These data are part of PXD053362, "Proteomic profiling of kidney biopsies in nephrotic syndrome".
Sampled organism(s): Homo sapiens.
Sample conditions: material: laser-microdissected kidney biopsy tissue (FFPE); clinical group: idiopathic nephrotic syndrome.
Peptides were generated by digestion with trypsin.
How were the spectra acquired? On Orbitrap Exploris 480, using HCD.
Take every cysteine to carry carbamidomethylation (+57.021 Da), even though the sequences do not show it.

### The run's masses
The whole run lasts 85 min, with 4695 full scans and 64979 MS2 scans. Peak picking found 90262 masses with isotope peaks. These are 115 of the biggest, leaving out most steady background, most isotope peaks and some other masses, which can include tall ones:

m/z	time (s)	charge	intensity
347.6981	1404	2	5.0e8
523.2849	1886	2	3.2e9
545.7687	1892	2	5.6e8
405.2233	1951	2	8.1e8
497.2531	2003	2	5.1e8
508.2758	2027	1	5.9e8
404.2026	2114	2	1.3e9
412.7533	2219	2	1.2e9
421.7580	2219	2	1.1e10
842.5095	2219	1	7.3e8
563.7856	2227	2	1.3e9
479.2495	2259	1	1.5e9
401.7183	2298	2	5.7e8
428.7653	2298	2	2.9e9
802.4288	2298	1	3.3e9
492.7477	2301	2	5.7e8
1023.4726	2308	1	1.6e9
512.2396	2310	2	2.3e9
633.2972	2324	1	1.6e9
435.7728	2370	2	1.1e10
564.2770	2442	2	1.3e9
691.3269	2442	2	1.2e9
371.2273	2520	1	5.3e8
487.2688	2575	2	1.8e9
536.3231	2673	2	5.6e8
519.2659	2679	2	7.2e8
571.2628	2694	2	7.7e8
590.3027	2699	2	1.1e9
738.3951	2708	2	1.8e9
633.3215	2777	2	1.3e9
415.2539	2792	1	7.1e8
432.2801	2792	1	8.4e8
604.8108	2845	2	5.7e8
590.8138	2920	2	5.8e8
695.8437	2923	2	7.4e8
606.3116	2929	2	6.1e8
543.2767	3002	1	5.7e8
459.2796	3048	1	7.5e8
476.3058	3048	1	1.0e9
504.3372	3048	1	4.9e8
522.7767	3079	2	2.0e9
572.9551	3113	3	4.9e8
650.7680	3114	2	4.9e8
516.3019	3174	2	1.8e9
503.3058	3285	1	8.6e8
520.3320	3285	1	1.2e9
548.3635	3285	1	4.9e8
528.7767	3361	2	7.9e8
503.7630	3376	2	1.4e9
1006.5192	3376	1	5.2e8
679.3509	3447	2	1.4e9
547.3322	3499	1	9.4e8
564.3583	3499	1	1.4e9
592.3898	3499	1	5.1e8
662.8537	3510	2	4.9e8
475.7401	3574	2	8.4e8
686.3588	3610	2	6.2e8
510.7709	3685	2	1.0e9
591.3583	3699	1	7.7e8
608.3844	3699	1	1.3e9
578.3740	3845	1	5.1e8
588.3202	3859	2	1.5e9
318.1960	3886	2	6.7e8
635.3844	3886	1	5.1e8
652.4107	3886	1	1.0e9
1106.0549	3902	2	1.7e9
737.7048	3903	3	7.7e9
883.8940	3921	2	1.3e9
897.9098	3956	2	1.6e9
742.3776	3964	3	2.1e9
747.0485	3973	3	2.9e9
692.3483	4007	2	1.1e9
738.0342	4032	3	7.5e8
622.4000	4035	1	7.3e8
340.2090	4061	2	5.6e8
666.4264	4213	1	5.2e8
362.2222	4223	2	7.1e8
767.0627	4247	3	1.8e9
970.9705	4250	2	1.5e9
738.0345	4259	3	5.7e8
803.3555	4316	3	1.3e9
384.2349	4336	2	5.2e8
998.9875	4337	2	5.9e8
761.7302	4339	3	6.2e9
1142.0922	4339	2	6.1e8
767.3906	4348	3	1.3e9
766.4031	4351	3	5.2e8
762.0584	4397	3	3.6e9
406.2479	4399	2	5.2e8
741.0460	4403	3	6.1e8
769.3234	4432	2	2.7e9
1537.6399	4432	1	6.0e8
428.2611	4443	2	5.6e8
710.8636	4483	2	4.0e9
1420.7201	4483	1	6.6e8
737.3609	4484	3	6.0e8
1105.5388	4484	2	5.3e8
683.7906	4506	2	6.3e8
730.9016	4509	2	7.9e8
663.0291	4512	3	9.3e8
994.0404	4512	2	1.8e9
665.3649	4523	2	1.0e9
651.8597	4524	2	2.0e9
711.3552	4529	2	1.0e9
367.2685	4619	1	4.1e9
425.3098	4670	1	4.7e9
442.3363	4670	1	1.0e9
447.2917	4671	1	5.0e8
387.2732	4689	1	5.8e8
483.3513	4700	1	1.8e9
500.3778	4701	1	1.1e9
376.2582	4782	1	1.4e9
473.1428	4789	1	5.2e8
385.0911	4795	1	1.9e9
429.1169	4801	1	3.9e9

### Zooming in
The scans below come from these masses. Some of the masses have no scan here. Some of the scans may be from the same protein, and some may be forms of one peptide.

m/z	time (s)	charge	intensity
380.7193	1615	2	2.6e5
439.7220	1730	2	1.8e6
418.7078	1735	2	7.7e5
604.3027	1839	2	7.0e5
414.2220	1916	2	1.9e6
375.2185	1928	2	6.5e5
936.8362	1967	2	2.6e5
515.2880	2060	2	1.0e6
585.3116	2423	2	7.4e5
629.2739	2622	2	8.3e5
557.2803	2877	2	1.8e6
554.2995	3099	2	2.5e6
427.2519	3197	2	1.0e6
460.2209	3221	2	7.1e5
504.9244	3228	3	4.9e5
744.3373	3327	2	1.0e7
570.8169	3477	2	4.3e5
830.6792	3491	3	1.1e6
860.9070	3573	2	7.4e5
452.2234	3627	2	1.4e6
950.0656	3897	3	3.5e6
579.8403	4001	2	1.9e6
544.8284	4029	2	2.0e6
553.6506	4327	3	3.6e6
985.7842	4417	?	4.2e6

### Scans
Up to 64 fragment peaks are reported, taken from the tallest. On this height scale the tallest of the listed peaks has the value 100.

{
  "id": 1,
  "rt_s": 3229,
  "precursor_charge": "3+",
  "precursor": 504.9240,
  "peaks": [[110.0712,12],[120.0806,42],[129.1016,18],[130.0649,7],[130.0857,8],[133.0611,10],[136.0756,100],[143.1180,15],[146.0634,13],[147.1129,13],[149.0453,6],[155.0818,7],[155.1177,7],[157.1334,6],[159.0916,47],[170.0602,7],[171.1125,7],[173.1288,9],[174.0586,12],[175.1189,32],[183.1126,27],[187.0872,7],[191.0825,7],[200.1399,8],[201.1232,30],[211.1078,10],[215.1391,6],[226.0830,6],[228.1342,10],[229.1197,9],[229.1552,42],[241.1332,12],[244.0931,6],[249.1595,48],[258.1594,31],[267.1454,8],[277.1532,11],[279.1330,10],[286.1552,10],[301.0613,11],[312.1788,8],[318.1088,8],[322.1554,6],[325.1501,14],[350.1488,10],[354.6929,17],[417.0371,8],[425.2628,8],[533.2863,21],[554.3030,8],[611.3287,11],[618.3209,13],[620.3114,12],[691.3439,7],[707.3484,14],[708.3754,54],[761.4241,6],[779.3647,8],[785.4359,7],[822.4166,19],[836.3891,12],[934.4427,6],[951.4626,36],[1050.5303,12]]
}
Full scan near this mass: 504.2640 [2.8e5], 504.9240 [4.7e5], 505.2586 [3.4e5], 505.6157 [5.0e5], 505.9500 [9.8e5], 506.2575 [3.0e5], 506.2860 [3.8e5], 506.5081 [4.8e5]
Candidate peptides:
1. IYWVENPGEIHR [0.99]
Source protein: Low-density lipoprotein receptor-related protein 2 (LRP2, P98164)
Marked peaks:
- y1, 175.1189
- y2, 312.1788
- y3, 425.2628
- y4, 554.3030
- y5, 611.3287
- y6, 708.3754
- y6 2+, 354.6929
- y7, 822.4166
- y8, 951.4626
- y9, 1050.5303
- b2, 277.1532
- b5, 691.3439
- y8-NH3, 934.4427
- a2, 249.1595
- internal-PG, 155.0818
- internal-VE-CO, 201.1232
- internal-VE-H2O, 211.1078
- internal-EN-H2O, 226.0830
- internal-VE, 229.1197
- internal-EN, 244.0931
- internal-WV-CO, 258.1594
- internal-WV, 286.1552
- internal-YW-CO, 322.1554
- internal-YW, 350.1488
- immonium H, 110.0712
- immonium Y, 136.0756
- immonium W, 159.0916

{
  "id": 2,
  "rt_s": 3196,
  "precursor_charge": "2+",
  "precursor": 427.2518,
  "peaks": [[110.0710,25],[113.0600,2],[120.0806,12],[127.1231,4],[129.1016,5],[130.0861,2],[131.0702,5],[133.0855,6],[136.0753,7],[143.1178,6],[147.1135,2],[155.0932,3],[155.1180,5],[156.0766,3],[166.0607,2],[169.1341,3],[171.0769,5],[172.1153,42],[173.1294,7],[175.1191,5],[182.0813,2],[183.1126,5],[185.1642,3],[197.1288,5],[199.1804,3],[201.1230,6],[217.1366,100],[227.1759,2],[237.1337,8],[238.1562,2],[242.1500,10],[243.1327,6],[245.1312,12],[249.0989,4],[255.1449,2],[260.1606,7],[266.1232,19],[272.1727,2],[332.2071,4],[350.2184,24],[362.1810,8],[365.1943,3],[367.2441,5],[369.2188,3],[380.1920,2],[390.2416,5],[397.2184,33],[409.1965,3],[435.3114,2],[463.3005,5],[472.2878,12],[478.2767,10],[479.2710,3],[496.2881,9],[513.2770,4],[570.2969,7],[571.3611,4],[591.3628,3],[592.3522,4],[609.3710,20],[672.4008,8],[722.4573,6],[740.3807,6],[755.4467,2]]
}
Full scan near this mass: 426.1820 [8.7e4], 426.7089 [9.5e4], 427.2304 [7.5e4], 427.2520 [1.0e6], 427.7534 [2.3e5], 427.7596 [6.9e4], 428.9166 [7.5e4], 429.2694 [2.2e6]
Candidate peptides:
1. MILVHQL [0.99]
Source protein: Low-density lipoprotein receptor-related protein 2 (LRP2, P98164)
Marked peaks:
- y2, 260.1606
- y3, 397.2184
- y4, 496.2881
- y5, 609.3710
- y6, 722.4573
- b2, 245.1312
- y2-H2O, 242.1500
- y2-NH3, 243.1327
- y3-NH3, 380.1920
- y4-H2O, 478.2767
- a2, 217.1366
- internal-IL-CO, 199.1804
- internal-IL, 227.1759
- internal-VH, 237.1337
- internal-HQ, 266.1232
- internal-LVH, 350.2184
- internal-VHQ, 365.1943
- internal-ILVH, 463.3005
- immonium H, 110.0710

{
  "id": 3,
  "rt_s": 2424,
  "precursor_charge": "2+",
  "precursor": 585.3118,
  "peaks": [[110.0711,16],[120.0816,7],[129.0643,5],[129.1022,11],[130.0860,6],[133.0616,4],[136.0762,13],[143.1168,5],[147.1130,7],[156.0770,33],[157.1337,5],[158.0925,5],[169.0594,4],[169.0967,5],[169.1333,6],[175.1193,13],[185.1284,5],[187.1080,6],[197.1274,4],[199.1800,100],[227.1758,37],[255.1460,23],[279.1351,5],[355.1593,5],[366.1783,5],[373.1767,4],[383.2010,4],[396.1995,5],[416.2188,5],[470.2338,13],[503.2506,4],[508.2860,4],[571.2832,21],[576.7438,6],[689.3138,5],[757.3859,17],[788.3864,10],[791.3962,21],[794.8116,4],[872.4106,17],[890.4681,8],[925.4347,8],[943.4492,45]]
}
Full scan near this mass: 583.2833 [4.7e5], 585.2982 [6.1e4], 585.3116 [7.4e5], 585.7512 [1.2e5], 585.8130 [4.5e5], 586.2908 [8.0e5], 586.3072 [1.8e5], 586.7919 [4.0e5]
Candidate peptides:
1. IIADSVTSQVH [0.99]
Source protein: Low-density lipoprotein receptor-related protein 2 (LRP2, P98164)
Marked peaks:
- y1, 156.0770
- y2, 255.1460
- y3, 383.2010
- y4, 470.2338
- y5, 571.2832
- y7, 757.3859
- y8, 872.4106
- y9, 943.4492
- b2, 227.1758
- y3-NH3, 366.1783
- y9-H2O, 925.4347
- a2, 199.1800
- internal-IA-CO, 157.1337
- internal-SV-H2O, 169.0967
- internal-IA, 185.1284
- internal-SV, 187.1080
- immonium H, 110.0711

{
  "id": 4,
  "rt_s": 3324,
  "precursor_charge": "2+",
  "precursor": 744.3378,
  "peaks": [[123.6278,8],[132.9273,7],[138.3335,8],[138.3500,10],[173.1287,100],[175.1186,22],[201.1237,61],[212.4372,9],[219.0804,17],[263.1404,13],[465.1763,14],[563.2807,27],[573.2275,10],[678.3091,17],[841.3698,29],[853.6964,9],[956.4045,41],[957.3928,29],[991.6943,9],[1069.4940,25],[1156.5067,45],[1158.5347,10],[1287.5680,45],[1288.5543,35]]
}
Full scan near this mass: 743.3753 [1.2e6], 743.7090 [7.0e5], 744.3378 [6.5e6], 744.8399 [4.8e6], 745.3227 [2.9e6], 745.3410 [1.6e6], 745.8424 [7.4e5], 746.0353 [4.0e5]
Candidate peptides:
1. TVMSLDYDSVSDR [0.99]
Source protein: Low-density lipoprotein receptor-related protein 2 (LRP2, P98164)
Marked peaks:
- y1, 175.1186
- y5, 563.2807
- y6, 678.3091
- y7, 841.3698
- y8, 956.4045
- y9, 1069.4940
- y10, 1156.5067
- y11, 1287.5680
- b2, 201.1237
- a2, 173.1287
- internal-MS, 219.0804

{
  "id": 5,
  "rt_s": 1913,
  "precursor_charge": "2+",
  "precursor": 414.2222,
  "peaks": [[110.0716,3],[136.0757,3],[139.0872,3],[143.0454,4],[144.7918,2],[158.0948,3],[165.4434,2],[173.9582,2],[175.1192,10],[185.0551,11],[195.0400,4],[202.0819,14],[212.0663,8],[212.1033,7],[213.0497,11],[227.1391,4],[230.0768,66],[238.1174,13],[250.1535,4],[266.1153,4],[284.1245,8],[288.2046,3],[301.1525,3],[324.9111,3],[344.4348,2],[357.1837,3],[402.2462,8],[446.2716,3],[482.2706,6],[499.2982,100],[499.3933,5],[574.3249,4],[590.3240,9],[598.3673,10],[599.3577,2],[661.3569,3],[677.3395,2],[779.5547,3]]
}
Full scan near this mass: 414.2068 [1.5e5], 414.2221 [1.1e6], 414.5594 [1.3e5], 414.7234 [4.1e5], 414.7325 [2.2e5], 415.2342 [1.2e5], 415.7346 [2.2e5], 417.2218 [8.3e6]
Candidate peptides:
1. DNVPNLR [0.99]
Source protein: Low-density lipoprotein receptor-related protein 2 (LRP2, P98164)
Marked peaks:
- y1, 175.1192
- y2, 288.2046
- y3, 402.2462
- y4, 499.2982
- y4 2+, 250.1535
- y5, 598.3673
- b2, 230.0768
- y1-NH3, 158.0948
- y4-NH3, 482.2706
- b2-H2O, 212.0663
- b2-NH3, 213.0497
- a2, 202.0819
- a3, 301.1525
- internal-PN, 212.1033

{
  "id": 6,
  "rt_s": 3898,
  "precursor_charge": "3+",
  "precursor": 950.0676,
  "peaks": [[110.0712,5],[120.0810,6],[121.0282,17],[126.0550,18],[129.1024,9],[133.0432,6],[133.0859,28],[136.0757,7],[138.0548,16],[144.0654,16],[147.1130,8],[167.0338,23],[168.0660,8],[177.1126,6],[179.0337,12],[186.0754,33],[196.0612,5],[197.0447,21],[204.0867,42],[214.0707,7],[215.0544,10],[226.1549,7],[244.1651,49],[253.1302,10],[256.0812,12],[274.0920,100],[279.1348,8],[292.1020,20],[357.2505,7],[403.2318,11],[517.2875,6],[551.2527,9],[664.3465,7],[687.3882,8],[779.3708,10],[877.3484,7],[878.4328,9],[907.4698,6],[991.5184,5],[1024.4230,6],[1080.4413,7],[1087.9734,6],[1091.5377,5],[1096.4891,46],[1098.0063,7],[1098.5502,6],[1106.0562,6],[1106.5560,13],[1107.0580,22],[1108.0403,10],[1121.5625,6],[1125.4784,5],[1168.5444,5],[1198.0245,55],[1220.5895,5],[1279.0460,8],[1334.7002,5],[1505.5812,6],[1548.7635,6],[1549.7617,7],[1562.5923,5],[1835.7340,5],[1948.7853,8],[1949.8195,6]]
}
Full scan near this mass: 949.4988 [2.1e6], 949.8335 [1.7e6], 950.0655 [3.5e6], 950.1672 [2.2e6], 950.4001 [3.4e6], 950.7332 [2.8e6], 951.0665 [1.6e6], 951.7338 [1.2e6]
Candidate peptides:
1. RTCSENEFTCGYGLCIPK, carrying O-linked sugar of composition HexNAc1Hex1NeuAc1 (+656.228 Da) at an undetermined site [0.90]
Source protein: Low-density lipoprotein receptor-related protein 2 (LRP2, P98164)
Marked peaks:
- y1, 147.1130
- y2, 244.1651
- y3, 357.2505
- y4, 517.2875
- y6, 687.3882
- y8, 907.4698
- y10, 1168.5444
- b7, 877.3484
- b8, 1024.4230
- b9, 1125.4784
- b12, 1505.5812
- b13, 1562.5923
- b15, 1835.7340
- b16, 1948.7853
- y1-H2O, 129.1024
- y2-H2O, 226.1549
- ox HexNAc fragment, 138.0548
- ox HexNAc fragment, 144.0654
- ox HexNAc-2H2O, 168.0660
- ox HexNAc-H2O, 186.0754
- ox HexNAc, 204.0867
- ox NeuAc-H2O, 274.0920
- ox NeuAc, 292.1020
- Y0 2+, 1096.4891
- Y1 2+, 1198.0245
- immonium F, 120.0810
- immonium C(cam), 133.0432
- immonium Y, 136.0757

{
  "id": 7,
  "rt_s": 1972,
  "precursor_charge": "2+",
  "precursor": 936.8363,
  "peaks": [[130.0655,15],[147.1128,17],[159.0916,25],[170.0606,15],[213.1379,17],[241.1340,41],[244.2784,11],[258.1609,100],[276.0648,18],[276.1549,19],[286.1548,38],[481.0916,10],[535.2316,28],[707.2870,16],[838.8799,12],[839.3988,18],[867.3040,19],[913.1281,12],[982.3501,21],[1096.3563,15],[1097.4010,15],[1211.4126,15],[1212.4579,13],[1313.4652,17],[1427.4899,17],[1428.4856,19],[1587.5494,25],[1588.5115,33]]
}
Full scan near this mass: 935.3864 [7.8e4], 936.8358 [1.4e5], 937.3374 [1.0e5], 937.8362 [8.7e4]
Candidate peptides:
1. WVCDTDNDCGDGSDEK [0.99]
Source protein: Low-density lipoprotein receptor-related protein 2 (LRP2, P98164)
Marked peaks:
- y1, 147.1128
- y2, 276.1549
- y5, 535.2316
- y7, 707.2870
- y8, 867.3040
- y9, 982.3501
- y11, 1211.4126
- y13, 1427.4899
- b2, 286.1548
- a2, 258.1609
- internal-CD, 276.0648
- immonium W, 159.0916
- y13 13C, 1428.4856

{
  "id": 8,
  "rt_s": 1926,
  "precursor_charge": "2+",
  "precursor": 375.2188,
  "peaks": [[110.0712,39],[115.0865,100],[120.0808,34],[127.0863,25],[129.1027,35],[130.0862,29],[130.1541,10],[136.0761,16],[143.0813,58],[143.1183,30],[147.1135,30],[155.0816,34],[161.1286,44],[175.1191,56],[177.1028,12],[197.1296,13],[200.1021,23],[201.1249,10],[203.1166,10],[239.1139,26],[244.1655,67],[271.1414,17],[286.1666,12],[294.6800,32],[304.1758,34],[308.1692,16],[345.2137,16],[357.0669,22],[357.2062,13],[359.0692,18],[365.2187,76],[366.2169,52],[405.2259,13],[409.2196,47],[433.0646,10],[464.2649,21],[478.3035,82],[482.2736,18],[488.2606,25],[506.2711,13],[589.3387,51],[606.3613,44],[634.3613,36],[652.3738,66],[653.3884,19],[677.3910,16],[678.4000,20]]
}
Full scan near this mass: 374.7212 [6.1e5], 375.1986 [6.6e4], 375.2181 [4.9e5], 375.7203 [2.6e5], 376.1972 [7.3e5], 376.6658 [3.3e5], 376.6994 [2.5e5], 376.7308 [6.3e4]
Candidate peptides:
1. PGLHTPK [0.99]
Source protein: Low-density lipoprotein receptor-related protein 2 (LRP2, P98164) (or a close relative)
Marked peaks:
- y1, 147.1135
- y2, 244.1655
- y3, 345.2137
- y4, 482.2736
- y6, 652.3738
- b2, 155.0816
- b4, 405.2259
- b4 2+, 203.1166
- b5, 506.2711
- y1-H2O, 129.1027
- y1-NH3, 130.0862
- y4-H2O, 464.2649
- y6-H2O, 634.3613
- b5-H2O, 488.2606
- a2, 127.0863
- precursor-H2O 2+, 366.2169
- internal-GLHT, 409.2196
- immonium H, 110.0712

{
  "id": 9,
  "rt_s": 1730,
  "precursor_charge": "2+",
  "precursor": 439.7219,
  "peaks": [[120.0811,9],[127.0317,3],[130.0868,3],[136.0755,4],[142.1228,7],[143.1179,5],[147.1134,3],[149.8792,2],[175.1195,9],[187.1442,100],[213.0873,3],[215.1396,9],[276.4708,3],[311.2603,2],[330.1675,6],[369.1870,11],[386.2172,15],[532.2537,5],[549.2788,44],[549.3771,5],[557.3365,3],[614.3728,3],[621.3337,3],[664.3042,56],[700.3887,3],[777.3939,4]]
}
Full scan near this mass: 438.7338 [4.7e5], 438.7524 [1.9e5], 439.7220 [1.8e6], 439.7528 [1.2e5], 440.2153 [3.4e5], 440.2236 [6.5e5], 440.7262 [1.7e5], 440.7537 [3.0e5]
Candidate peptides:
1. TIDYPNR [0.99]
Source protein: Low-density lipoprotein receptor-related protein 2 (LRP2, P98164)
Marked peaks:
- y1, 175.1195
- y3, 386.2172
- y4, 549.2788
- y5, 664.3042
- y6, 777.3939
- b2, 215.1396
- b3, 330.1675
- y3-NH3, 369.1870
- y4-NH3, 532.2537
- a2, 187.1442
- immonium Y, 136.0755

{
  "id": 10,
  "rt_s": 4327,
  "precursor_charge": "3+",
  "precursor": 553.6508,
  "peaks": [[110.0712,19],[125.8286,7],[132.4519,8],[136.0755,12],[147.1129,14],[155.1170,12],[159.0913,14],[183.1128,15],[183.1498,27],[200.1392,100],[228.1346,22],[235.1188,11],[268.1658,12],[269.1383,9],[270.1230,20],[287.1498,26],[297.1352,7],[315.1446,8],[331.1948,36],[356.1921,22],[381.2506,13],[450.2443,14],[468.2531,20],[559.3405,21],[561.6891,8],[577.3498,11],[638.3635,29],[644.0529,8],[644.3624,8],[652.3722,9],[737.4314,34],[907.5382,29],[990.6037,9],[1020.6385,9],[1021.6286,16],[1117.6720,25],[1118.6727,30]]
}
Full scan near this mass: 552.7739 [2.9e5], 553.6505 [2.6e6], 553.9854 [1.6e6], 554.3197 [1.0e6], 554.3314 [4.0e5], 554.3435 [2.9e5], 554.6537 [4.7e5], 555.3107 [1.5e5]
Candidate peptides:
1. NIQWPLGIVAVHPSK [0.99]
Source protein: Low-density lipoprotein receptor-related protein 2 (LRP2, P98164)
Marked peaks:
- y1, 147.1129
- y3, 331.1948
- y4, 468.2531
- y6, 638.3635
- y7, 737.4314
- y9, 907.5382
- y11, 1117.6720
- y11 2+, 559.3405
- b2, 228.1346
- b3, 356.1921
- y4-H2O, 450.2443
- a2, 200.1392
- internal-HP, 235.1188
- internal-PLG, 268.1658
- internal-QW-CO, 287.1498
- internal-QW, 315.1446
- internal-PLGI, 381.2506
- immonium H, 110.0712
- immonium W, 159.0913
- y11 13C, 1118.6727

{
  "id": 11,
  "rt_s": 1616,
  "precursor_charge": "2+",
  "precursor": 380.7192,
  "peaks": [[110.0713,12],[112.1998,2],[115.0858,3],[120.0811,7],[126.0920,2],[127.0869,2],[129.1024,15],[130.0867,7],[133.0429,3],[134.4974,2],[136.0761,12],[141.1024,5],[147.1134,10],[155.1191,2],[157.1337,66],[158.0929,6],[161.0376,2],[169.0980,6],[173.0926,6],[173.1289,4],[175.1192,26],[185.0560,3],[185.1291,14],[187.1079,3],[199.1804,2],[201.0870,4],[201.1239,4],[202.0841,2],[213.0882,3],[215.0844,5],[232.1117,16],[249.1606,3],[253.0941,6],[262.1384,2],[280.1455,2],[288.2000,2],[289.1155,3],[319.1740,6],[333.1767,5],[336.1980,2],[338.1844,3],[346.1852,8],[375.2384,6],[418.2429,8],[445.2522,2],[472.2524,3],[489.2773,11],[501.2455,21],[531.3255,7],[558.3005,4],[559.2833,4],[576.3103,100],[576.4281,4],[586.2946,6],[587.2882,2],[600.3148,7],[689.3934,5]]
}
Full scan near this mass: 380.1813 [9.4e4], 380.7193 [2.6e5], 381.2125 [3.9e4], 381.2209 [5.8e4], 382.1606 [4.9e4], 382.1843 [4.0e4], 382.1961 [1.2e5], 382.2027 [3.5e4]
Candidate peptides:
1. ALSNSLR [0.99]
Source protein: Low-density lipoprotein receptor-related protein 2 (LRP2, P98164)
Marked peaks:
- y1, 175.1192
- y2, 288.2000
- y3, 375.2384
- y4, 489.2773
- y5, 576.3103
- y6, 689.3934
- b2, 185.1291
- y1-NH3, 158.0929
- y4-NH3, 472.2524
- y5-H2O, 558.3005
- y5-NH3, 559.2833
- y5-NH3 2+, 280.1455
- y6-H2O 2+, 336.1980
- a2, 157.1337
- internal-LS-CO, 173.1289
- internal-LS, 201.1239
- internal-SN, 202.0841
- internal-SNS, 289.1155

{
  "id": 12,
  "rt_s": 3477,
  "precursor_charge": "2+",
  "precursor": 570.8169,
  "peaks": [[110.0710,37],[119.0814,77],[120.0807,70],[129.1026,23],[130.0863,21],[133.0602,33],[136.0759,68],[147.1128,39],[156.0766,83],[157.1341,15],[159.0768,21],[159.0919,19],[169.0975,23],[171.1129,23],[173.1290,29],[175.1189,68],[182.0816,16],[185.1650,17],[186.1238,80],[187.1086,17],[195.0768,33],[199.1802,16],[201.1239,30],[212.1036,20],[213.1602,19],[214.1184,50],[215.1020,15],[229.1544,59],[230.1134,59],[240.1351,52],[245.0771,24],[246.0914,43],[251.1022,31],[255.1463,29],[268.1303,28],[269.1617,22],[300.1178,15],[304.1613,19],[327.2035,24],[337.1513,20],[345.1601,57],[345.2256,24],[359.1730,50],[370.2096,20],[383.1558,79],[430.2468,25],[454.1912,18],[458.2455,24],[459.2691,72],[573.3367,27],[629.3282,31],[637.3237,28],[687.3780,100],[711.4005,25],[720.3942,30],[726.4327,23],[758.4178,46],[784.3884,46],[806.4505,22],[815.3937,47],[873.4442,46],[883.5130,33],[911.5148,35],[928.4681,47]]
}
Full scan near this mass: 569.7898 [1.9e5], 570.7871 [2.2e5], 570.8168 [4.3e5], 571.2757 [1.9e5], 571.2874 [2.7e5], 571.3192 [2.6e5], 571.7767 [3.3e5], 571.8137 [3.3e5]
Candidate peptides:
1. TQSIEVLTLH [0.75]
Source protein: Low-density lipoprotein receptor-related protein 2 (LRP2, P98164), if the peptide is right
Marked peaks:
- y1, 156.0766
- y2, 269.1617
- y3, 370.2096
- y6, 711.4005
- y8, 911.5148
- b2, 230.1134
- b2-H2O, 212.1036
- b3-NH3, 300.1178
- immonium H, 110.0710

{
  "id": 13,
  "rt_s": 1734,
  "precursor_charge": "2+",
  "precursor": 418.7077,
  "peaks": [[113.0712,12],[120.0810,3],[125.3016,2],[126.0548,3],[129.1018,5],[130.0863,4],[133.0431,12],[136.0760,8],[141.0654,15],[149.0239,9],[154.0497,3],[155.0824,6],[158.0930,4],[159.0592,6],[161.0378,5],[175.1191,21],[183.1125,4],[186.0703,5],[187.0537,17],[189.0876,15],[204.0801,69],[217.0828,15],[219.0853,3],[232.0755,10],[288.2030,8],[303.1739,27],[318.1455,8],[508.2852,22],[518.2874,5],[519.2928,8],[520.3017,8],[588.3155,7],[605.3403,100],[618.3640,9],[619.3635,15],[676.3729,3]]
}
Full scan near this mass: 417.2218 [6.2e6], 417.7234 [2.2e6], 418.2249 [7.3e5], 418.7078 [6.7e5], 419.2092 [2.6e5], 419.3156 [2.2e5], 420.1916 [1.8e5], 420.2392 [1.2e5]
Candidate peptides:
1. CAPGYLR [0.99]
Source protein: Low-density lipoprotein receptor-related protein 2 (LRP2, P98164)
Marked peaks:
- y1, 175.1191
- y2, 288.2030
- y4, 508.2852
- y5, 605.3403
- y5 2+, 303.1739
- y6, 676.3729
- b2, 232.0755
- y1-NH3, 158.0930
- y5-NH3, 588.3155
- a1, 133.0431
- a2, 204.0801
- internal-PG, 155.0824
- internal-PGY, 318.1455
- immonium Y, 136.0760

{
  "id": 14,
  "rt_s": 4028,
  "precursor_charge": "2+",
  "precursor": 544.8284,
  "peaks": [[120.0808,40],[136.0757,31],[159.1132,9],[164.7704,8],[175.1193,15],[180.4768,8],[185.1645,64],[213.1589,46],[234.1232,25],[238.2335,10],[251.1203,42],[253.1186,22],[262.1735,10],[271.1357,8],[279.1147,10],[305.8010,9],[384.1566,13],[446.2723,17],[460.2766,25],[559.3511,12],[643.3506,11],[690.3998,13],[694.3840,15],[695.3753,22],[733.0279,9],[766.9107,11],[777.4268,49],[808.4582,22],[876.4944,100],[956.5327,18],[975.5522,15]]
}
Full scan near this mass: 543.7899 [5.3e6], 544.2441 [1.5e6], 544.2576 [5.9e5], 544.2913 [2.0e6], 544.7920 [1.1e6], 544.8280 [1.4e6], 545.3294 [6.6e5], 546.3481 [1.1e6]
Candidate peptides:
1. IVVSMLSAIR [0.99]
Source protein: Low-density lipoprotein receptor-related protein 2 (LRP2, P98164)
Marked peaks:
- y1, 175.1193
- y4, 446.2723
- y5, 559.3511
- y6, 690.3998
- y7, 777.4268
- y8, 876.4944
- y9, 975.5522
- b2, 213.1589
- a2, 185.1645

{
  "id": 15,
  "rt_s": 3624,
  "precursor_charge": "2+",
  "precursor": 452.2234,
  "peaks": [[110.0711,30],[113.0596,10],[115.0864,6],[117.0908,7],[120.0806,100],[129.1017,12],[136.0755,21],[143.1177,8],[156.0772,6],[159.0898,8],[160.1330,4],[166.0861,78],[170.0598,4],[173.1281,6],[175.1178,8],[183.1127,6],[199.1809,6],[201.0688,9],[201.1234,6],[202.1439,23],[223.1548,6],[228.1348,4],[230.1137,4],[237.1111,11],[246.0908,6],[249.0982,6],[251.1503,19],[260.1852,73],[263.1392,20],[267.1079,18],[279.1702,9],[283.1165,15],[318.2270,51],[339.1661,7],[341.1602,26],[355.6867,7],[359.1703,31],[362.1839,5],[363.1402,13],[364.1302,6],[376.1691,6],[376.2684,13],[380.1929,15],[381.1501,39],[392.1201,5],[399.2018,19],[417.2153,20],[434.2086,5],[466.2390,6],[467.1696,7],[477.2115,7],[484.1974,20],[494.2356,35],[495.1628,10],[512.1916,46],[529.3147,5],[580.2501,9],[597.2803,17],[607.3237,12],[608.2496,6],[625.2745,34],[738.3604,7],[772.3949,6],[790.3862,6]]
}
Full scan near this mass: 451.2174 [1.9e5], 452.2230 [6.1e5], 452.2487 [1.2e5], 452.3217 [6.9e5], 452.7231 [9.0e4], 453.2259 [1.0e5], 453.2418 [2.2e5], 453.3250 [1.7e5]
Candidate peptides:
1. MNEHLLF [0.98]
Source protein: Low-density lipoprotein receptor-related protein 2 (LRP2, P98164)
Marked peaks:
- y1, 166.0861
- y2, 279.1702
- y4, 529.3147
- y6, 772.3949
- b2, 246.0908
- b4, 512.1916
- b5, 625.2745
- b6, 738.3604
- b4-NH3, 495.1628
- b5-NH3, 608.2496
- a4, 484.1974
- a5, 597.2803
- internal-EHL-H2O, 362.1839
- internal-NEH-H2O, 363.1402
- internal-EHL, 380.1929
- internal-NEH, 381.1501
- internal-NEHL, 494.2356
- immonium H, 110.0711
- immonium F, 120.0806

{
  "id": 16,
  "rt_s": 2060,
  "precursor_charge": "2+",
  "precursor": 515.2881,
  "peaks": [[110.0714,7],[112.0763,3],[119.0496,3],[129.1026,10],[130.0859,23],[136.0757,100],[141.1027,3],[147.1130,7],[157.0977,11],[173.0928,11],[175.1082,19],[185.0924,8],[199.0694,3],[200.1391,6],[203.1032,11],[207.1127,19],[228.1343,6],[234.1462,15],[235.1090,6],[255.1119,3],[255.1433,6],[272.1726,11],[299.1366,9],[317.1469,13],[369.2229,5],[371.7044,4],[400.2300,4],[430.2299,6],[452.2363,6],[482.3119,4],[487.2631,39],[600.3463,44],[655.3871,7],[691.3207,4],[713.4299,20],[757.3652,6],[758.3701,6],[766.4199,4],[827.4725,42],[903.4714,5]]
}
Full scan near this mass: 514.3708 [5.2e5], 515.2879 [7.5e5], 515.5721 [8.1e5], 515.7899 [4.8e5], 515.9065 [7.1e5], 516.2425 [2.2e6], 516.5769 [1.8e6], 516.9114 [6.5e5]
Candidate peptides:
1. TTNLLSQPR [0.99]
Source protein: Low-density lipoprotein receptor-related protein 2 (LRP2, P98164)
Marked peaks:
- y2, 272.1726
- y3, 400.2300
- y4, 487.2631
- y5, 600.3463
- y6, 713.4299
- y7, 827.4725
- b2, 203.1032
- b3, 317.1469
- b4, 430.2299
- y2-NH3, 255.1433
- b2-H2O, 185.0924
- b3-H2O, 299.1366
- a2, 175.1082
- internal-NL-CO, 200.1391
- internal-NL, 228.1343

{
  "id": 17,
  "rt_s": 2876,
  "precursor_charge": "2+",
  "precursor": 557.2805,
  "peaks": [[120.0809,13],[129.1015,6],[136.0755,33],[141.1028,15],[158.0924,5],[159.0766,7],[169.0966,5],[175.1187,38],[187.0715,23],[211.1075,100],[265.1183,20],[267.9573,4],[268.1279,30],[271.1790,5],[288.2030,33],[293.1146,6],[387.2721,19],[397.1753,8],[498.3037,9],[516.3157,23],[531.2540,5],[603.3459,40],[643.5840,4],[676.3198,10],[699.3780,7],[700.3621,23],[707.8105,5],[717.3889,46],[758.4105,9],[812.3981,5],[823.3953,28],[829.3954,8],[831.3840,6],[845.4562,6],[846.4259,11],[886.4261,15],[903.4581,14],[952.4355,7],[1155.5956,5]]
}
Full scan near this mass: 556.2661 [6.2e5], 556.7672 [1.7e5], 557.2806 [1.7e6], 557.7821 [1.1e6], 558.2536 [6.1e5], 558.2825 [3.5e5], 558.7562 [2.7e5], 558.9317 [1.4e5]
Candidate peptides:
1. IN[-17.0265]GENSEVIR [0.75]
Source protein: Low-density lipoprotein receptor-related protein 2 (LRP2, P98164), if the peptide is right
Marked peaks:
- y1, 175.1187
- y2, 288.2030
- y3, 387.2721
- y4, 516.3157
- y5, 603.3459
- y6, 717.3889
- y7, 846.4259
- y8, 903.4581
- b2, 211.1075
- b3, 268.1279
- b4, 397.1753
- y1-NH3, 158.0924
- y2-NH3, 271.1790
- y4-H2O, 498.3037
- y6-H2O, 699.3780
- y6-NH3, 700.3621
- y7-NH3, 829.3954
- y8-NH3, 886.4261
- internal-GE-CO, 159.0766
- internal-GE, 187.0715

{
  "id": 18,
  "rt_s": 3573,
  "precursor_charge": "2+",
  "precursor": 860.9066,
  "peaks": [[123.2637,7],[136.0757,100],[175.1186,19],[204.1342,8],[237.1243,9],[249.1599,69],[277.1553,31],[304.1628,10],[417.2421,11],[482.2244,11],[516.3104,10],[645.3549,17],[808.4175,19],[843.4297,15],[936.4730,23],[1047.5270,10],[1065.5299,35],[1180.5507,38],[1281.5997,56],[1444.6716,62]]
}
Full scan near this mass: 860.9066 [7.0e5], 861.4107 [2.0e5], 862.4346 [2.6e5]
Candidate peptides:
1. LYYTDEQYEVIER [0.99]
Source protein: Low-density lipoprotein receptor-related protein 2 (LRP2, P98164)
Marked peaks:
- y1, 175.1186
- y2, 304.1628
- y3, 417.2421
- y4, 516.3104
- y5, 645.3549
- y6, 808.4175
- y7, 936.4730
- y8, 1065.5299
- y9, 1180.5507
- y10, 1281.5997
- y11, 1444.6716
- b2, 277.1553
- y8-H2O, 1047.5270
- a2, 249.1599
- immonium Y, 136.0757

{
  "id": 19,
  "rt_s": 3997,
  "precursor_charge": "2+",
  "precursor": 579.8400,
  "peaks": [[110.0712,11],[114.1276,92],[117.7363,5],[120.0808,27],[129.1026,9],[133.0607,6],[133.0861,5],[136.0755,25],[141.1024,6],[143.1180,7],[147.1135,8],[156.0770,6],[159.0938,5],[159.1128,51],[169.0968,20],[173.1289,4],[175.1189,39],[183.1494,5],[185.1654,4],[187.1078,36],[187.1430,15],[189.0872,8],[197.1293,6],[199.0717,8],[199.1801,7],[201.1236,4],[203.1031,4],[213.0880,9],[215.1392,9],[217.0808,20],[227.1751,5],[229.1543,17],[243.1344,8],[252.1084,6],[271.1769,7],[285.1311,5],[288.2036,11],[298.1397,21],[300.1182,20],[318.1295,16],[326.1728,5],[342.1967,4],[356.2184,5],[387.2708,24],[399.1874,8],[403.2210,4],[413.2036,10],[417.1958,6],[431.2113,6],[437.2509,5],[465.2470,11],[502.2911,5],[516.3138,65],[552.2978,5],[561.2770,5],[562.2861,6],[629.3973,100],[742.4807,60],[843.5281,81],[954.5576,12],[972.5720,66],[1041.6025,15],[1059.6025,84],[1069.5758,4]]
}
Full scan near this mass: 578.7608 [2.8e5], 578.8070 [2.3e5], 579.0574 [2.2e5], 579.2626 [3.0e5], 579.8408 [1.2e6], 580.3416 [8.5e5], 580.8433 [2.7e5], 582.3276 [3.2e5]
Candidate peptides:
1. VSETLIEVLR [0.99]
Source protein: Low-density lipoprotein receptor-related protein 2 (LRP2, P98164)
Marked peaks:
- y1, 175.1189
- y2, 288.2036
- y3, 387.2708
- y4, 516.3138
- y5, 629.3973
- y6, 742.4807
- y7, 843.5281
- y8, 972.5720
- y9, 1059.6025
- b2, 187.1078
- b4, 417.1958
- y2-NH3, 271.1769
- y8-H2O, 954.5576
- b2-H2O, 169.0968
- b3-H2O, 298.1397
- b4-H2O, 399.1874
- a2, 159.1128
- internal-TL-CO, 187.1430
- internal-SE-CO, 189.0872
- internal-TL-H2O, 197.1293
- internal-SE-H2O, 199.0717
- internal-LI-CO, 199.1801
- internal-TL, 215.1392
- internal-SE, 217.0808
- internal-LI, 227.1751
- internal-IE, 243.1344
- internal-SET-H2O, 300.1182
- internal-SET, 318.1295
- internal-LIE, 356.2184
- internal-SETL, 431.2113

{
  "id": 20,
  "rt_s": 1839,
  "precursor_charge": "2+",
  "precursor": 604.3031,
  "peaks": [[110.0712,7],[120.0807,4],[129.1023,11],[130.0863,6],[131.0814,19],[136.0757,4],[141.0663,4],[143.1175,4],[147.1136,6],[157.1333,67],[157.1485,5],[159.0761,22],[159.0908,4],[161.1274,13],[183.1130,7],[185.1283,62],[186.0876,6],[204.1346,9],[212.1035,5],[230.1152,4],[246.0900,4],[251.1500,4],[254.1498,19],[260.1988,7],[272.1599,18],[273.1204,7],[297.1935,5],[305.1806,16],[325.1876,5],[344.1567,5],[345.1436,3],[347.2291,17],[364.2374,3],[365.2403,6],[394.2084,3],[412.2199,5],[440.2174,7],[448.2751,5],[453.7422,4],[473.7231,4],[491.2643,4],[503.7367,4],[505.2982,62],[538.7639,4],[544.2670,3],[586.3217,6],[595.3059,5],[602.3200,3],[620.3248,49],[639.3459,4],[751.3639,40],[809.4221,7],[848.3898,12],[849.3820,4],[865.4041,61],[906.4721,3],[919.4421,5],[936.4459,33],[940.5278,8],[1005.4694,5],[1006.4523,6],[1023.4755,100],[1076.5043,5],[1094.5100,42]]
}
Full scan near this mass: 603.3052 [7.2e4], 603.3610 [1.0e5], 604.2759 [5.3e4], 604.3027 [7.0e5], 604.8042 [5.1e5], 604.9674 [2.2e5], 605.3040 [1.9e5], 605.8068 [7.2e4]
Candidate peptides: not identified

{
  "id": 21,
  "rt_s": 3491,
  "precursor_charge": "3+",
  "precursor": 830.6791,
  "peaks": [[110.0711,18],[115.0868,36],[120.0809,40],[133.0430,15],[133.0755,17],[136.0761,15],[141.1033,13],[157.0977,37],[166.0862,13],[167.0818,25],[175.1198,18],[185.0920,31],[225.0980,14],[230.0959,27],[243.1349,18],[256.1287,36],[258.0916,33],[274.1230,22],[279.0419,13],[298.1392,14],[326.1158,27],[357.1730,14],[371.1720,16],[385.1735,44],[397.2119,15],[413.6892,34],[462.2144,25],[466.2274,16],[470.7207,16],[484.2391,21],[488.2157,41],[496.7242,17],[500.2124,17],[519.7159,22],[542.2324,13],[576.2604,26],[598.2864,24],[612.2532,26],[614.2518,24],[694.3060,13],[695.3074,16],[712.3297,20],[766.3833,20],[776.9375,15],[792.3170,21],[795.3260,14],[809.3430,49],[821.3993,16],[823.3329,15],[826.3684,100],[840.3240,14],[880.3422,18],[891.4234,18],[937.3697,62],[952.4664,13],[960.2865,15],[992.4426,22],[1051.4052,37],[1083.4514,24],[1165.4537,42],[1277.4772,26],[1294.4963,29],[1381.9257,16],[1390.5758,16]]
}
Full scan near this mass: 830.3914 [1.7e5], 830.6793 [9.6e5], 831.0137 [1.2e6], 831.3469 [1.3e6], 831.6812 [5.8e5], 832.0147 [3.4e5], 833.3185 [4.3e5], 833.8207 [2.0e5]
Candidate peptides:
1. SPAEVNNNPCLENNGGCSHLCF [0.99]
Source protein: Low-density lipoprotein receptor-related protein 2 (LRP2, P98164)
Marked peaks:
- y1, 166.0862
- y2, 326.1158
- y4, 576.2604
- y6, 823.3329
- y7, 880.3422
- y8, 937.3697
- y9, 1051.4052
- y10, 1165.4537
- y11, 1294.4963
- b2, 185.0920
- b3, 256.1287
- b4, 385.1735
- b5, 484.2391
- b6, 598.2864
- b7, 712.3297
- b8, 826.3684
- b10, 1083.4514
- y11-NH3, 1277.4772
- b2-H2O, 167.0818
- b5-H2O, 466.2274
- b7-H2O, 694.3060
- b7-NH3, 695.3074
- b8-NH3, 809.3430
- a2, 157.0977
- internal-SH, 225.0980
- internal-PC-CO, 230.0959
- internal-LE, 243.1349
- internal-PC, 258.0916
- internal-CL, 274.1230
- internal-PAE, 298.1392
- internal-PCL, 371.1720
- immonium H, 110.0711
- immonium F, 120.0809
- immonium C(cam), 133.0430

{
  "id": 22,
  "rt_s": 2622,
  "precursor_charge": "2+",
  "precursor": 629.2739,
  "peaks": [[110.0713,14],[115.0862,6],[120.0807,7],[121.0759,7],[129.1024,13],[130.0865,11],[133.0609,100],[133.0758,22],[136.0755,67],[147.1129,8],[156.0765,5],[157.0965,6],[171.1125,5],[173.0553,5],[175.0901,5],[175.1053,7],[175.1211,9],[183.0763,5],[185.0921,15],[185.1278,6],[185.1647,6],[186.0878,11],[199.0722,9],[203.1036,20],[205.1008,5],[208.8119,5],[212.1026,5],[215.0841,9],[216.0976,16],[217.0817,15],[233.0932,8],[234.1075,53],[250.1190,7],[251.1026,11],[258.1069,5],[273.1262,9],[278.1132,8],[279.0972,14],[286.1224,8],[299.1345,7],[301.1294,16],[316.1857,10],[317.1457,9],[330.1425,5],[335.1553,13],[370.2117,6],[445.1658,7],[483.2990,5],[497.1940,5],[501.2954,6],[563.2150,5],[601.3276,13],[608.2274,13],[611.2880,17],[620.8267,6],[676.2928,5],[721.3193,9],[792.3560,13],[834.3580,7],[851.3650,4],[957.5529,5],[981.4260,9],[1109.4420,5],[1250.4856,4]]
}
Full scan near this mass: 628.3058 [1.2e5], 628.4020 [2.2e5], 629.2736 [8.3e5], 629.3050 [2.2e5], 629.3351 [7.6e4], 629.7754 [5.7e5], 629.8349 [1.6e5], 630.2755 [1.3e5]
Candidate peptides:
1. YDGSGQIAMTTN [0.99]
Source protein: Low-density lipoprotein receptor-related protein 2 (LRP2, P98164)
Marked peaks:
- y1, 133.0609
- y2, 234.1075
- y3, 335.1553
- b2, 279.0972
- b6, 608.2274
- b7, 721.3193
- b8, 792.3560
- y2-H2O, 216.0976
- y2-NH3, 217.0817
- y3-H2O, 317.1457
- a2, 251.1026
- internal-DG, 173.0553
- internal-TT-H2O, 185.0921
- internal-IA, 185.1278
- internal-GQ, 186.0878
- internal-TT, 203.1036
- internal-MT-CO, 205.1008
- internal-MT-H2O, 215.0841
- internal-MT, 233.0932
- internal-GSGQ, 330.1425
- immonium Y, 136.0755

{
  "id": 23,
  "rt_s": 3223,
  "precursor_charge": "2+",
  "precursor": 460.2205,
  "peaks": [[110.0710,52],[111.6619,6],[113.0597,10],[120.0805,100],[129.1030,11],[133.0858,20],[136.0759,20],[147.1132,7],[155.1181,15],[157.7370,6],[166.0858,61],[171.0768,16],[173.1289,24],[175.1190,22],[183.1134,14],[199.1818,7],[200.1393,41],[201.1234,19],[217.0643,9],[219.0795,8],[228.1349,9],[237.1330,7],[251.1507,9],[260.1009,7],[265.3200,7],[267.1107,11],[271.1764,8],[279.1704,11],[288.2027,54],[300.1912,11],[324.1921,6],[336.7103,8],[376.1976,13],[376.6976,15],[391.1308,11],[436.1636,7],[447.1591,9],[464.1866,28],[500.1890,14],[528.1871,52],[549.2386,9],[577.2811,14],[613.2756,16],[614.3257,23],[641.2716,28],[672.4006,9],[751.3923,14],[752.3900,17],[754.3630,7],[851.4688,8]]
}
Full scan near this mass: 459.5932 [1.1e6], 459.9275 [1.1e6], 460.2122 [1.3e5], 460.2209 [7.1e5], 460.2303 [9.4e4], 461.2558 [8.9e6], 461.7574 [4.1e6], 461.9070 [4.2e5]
Compared with scan 15, the neutral mass is about 15.99 Da heavier. Recurring here: scan 15's y1 and y2. Shifted by that mass: scan 15's b4 to 528.1871, b5 to 641.2716, b6 to 754.3630.
Candidate peptides:
1. M[+15.9949]NEHLLF [0.90]
Source protein: Low-density lipoprotein receptor-related protein 2 (LRP2, P98164)
Marked peaks:
- y1, 166.0858
- y2, 279.1704
- b3, 391.1308
- b4, 528.1871
- b5, 641.2716
- b6, 754.3630
- b4-CH4SO, 464.1866
- a4, 500.1890
- a5, 613.2756
- immonium H, 110.0710
- immonium F, 120.0805

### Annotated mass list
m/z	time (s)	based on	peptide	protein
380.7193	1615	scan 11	ALSNSLR	LRP2
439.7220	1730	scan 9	TIDYPNR	LRP2
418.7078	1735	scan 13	CAPGYLR	LRP2
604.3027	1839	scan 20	unknown	-
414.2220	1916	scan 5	DNVPNLR	LRP2
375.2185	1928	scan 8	PGLHTPK	LRP2 (or a close relative)
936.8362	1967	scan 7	WVCDTDNDCGDGSDEK	LRP2
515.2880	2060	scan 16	TTNLLSQPR	LRP2
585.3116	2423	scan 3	IIADSVTSQVH	LRP2
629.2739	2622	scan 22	YDGSGQIAMTTN	LRP2
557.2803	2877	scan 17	IN[-17.0265]GENSEVIR (uncertain)	LRP2, if the peptide is right
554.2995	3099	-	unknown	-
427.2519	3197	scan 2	MILVHQL	LRP2
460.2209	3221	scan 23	M[+15.9949]NEHLLF	LRP2
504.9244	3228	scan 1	IYWVENPGEIHR	LRP2
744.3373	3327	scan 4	TVMSLDYDSVSDR	LRP2
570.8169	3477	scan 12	TQSIEVLTLH (uncertain)	LRP2, if the peptide is right
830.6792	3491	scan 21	SPAEVNNNPCLENNGGCSHLCF	LRP2
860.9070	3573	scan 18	LYYTDEQYEVIER	LRP2
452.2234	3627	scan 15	MNEHLLF	LRP2
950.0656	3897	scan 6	RTCSENEFTCGYGLCIPK, carrying O-linked sugar of composition HexNAc1Hex1NeuAc1 (+656.228 Da) at an undetermined site	LRP2
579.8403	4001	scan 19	VSETLIEVLR	LRP2
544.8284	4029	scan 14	IVVSMLSAIR	LRP2
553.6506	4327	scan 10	NIQWPLGIVAVHPSK	LRP2
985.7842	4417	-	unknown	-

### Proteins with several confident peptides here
- Scans 1, 2, 3, 4, 5, 6, 7, 8, 9, 10, 11, 13, 14, 15, 16, 18, 19, 21, 22 and 23: 19 peptides of Low-density lipoprotein receptor-related protein 2 (LRP2, P98164). These scans cover residues 1126-1141, 1446-1456, 1563-1569, 1604-1610, 1682-1696, 1792-1803, 1954-1960, 1973-1985, 1999-2005, 2065-2074, 2166-2175, 2337-2358, 2361-2367, 2393-2399, 2420-2432, 2621-2638, 2991-3008 and 3178-3184 of its 4655 residues. 1 of the peptides could also come from a close relative. Scans 12 and 17 may belong here too.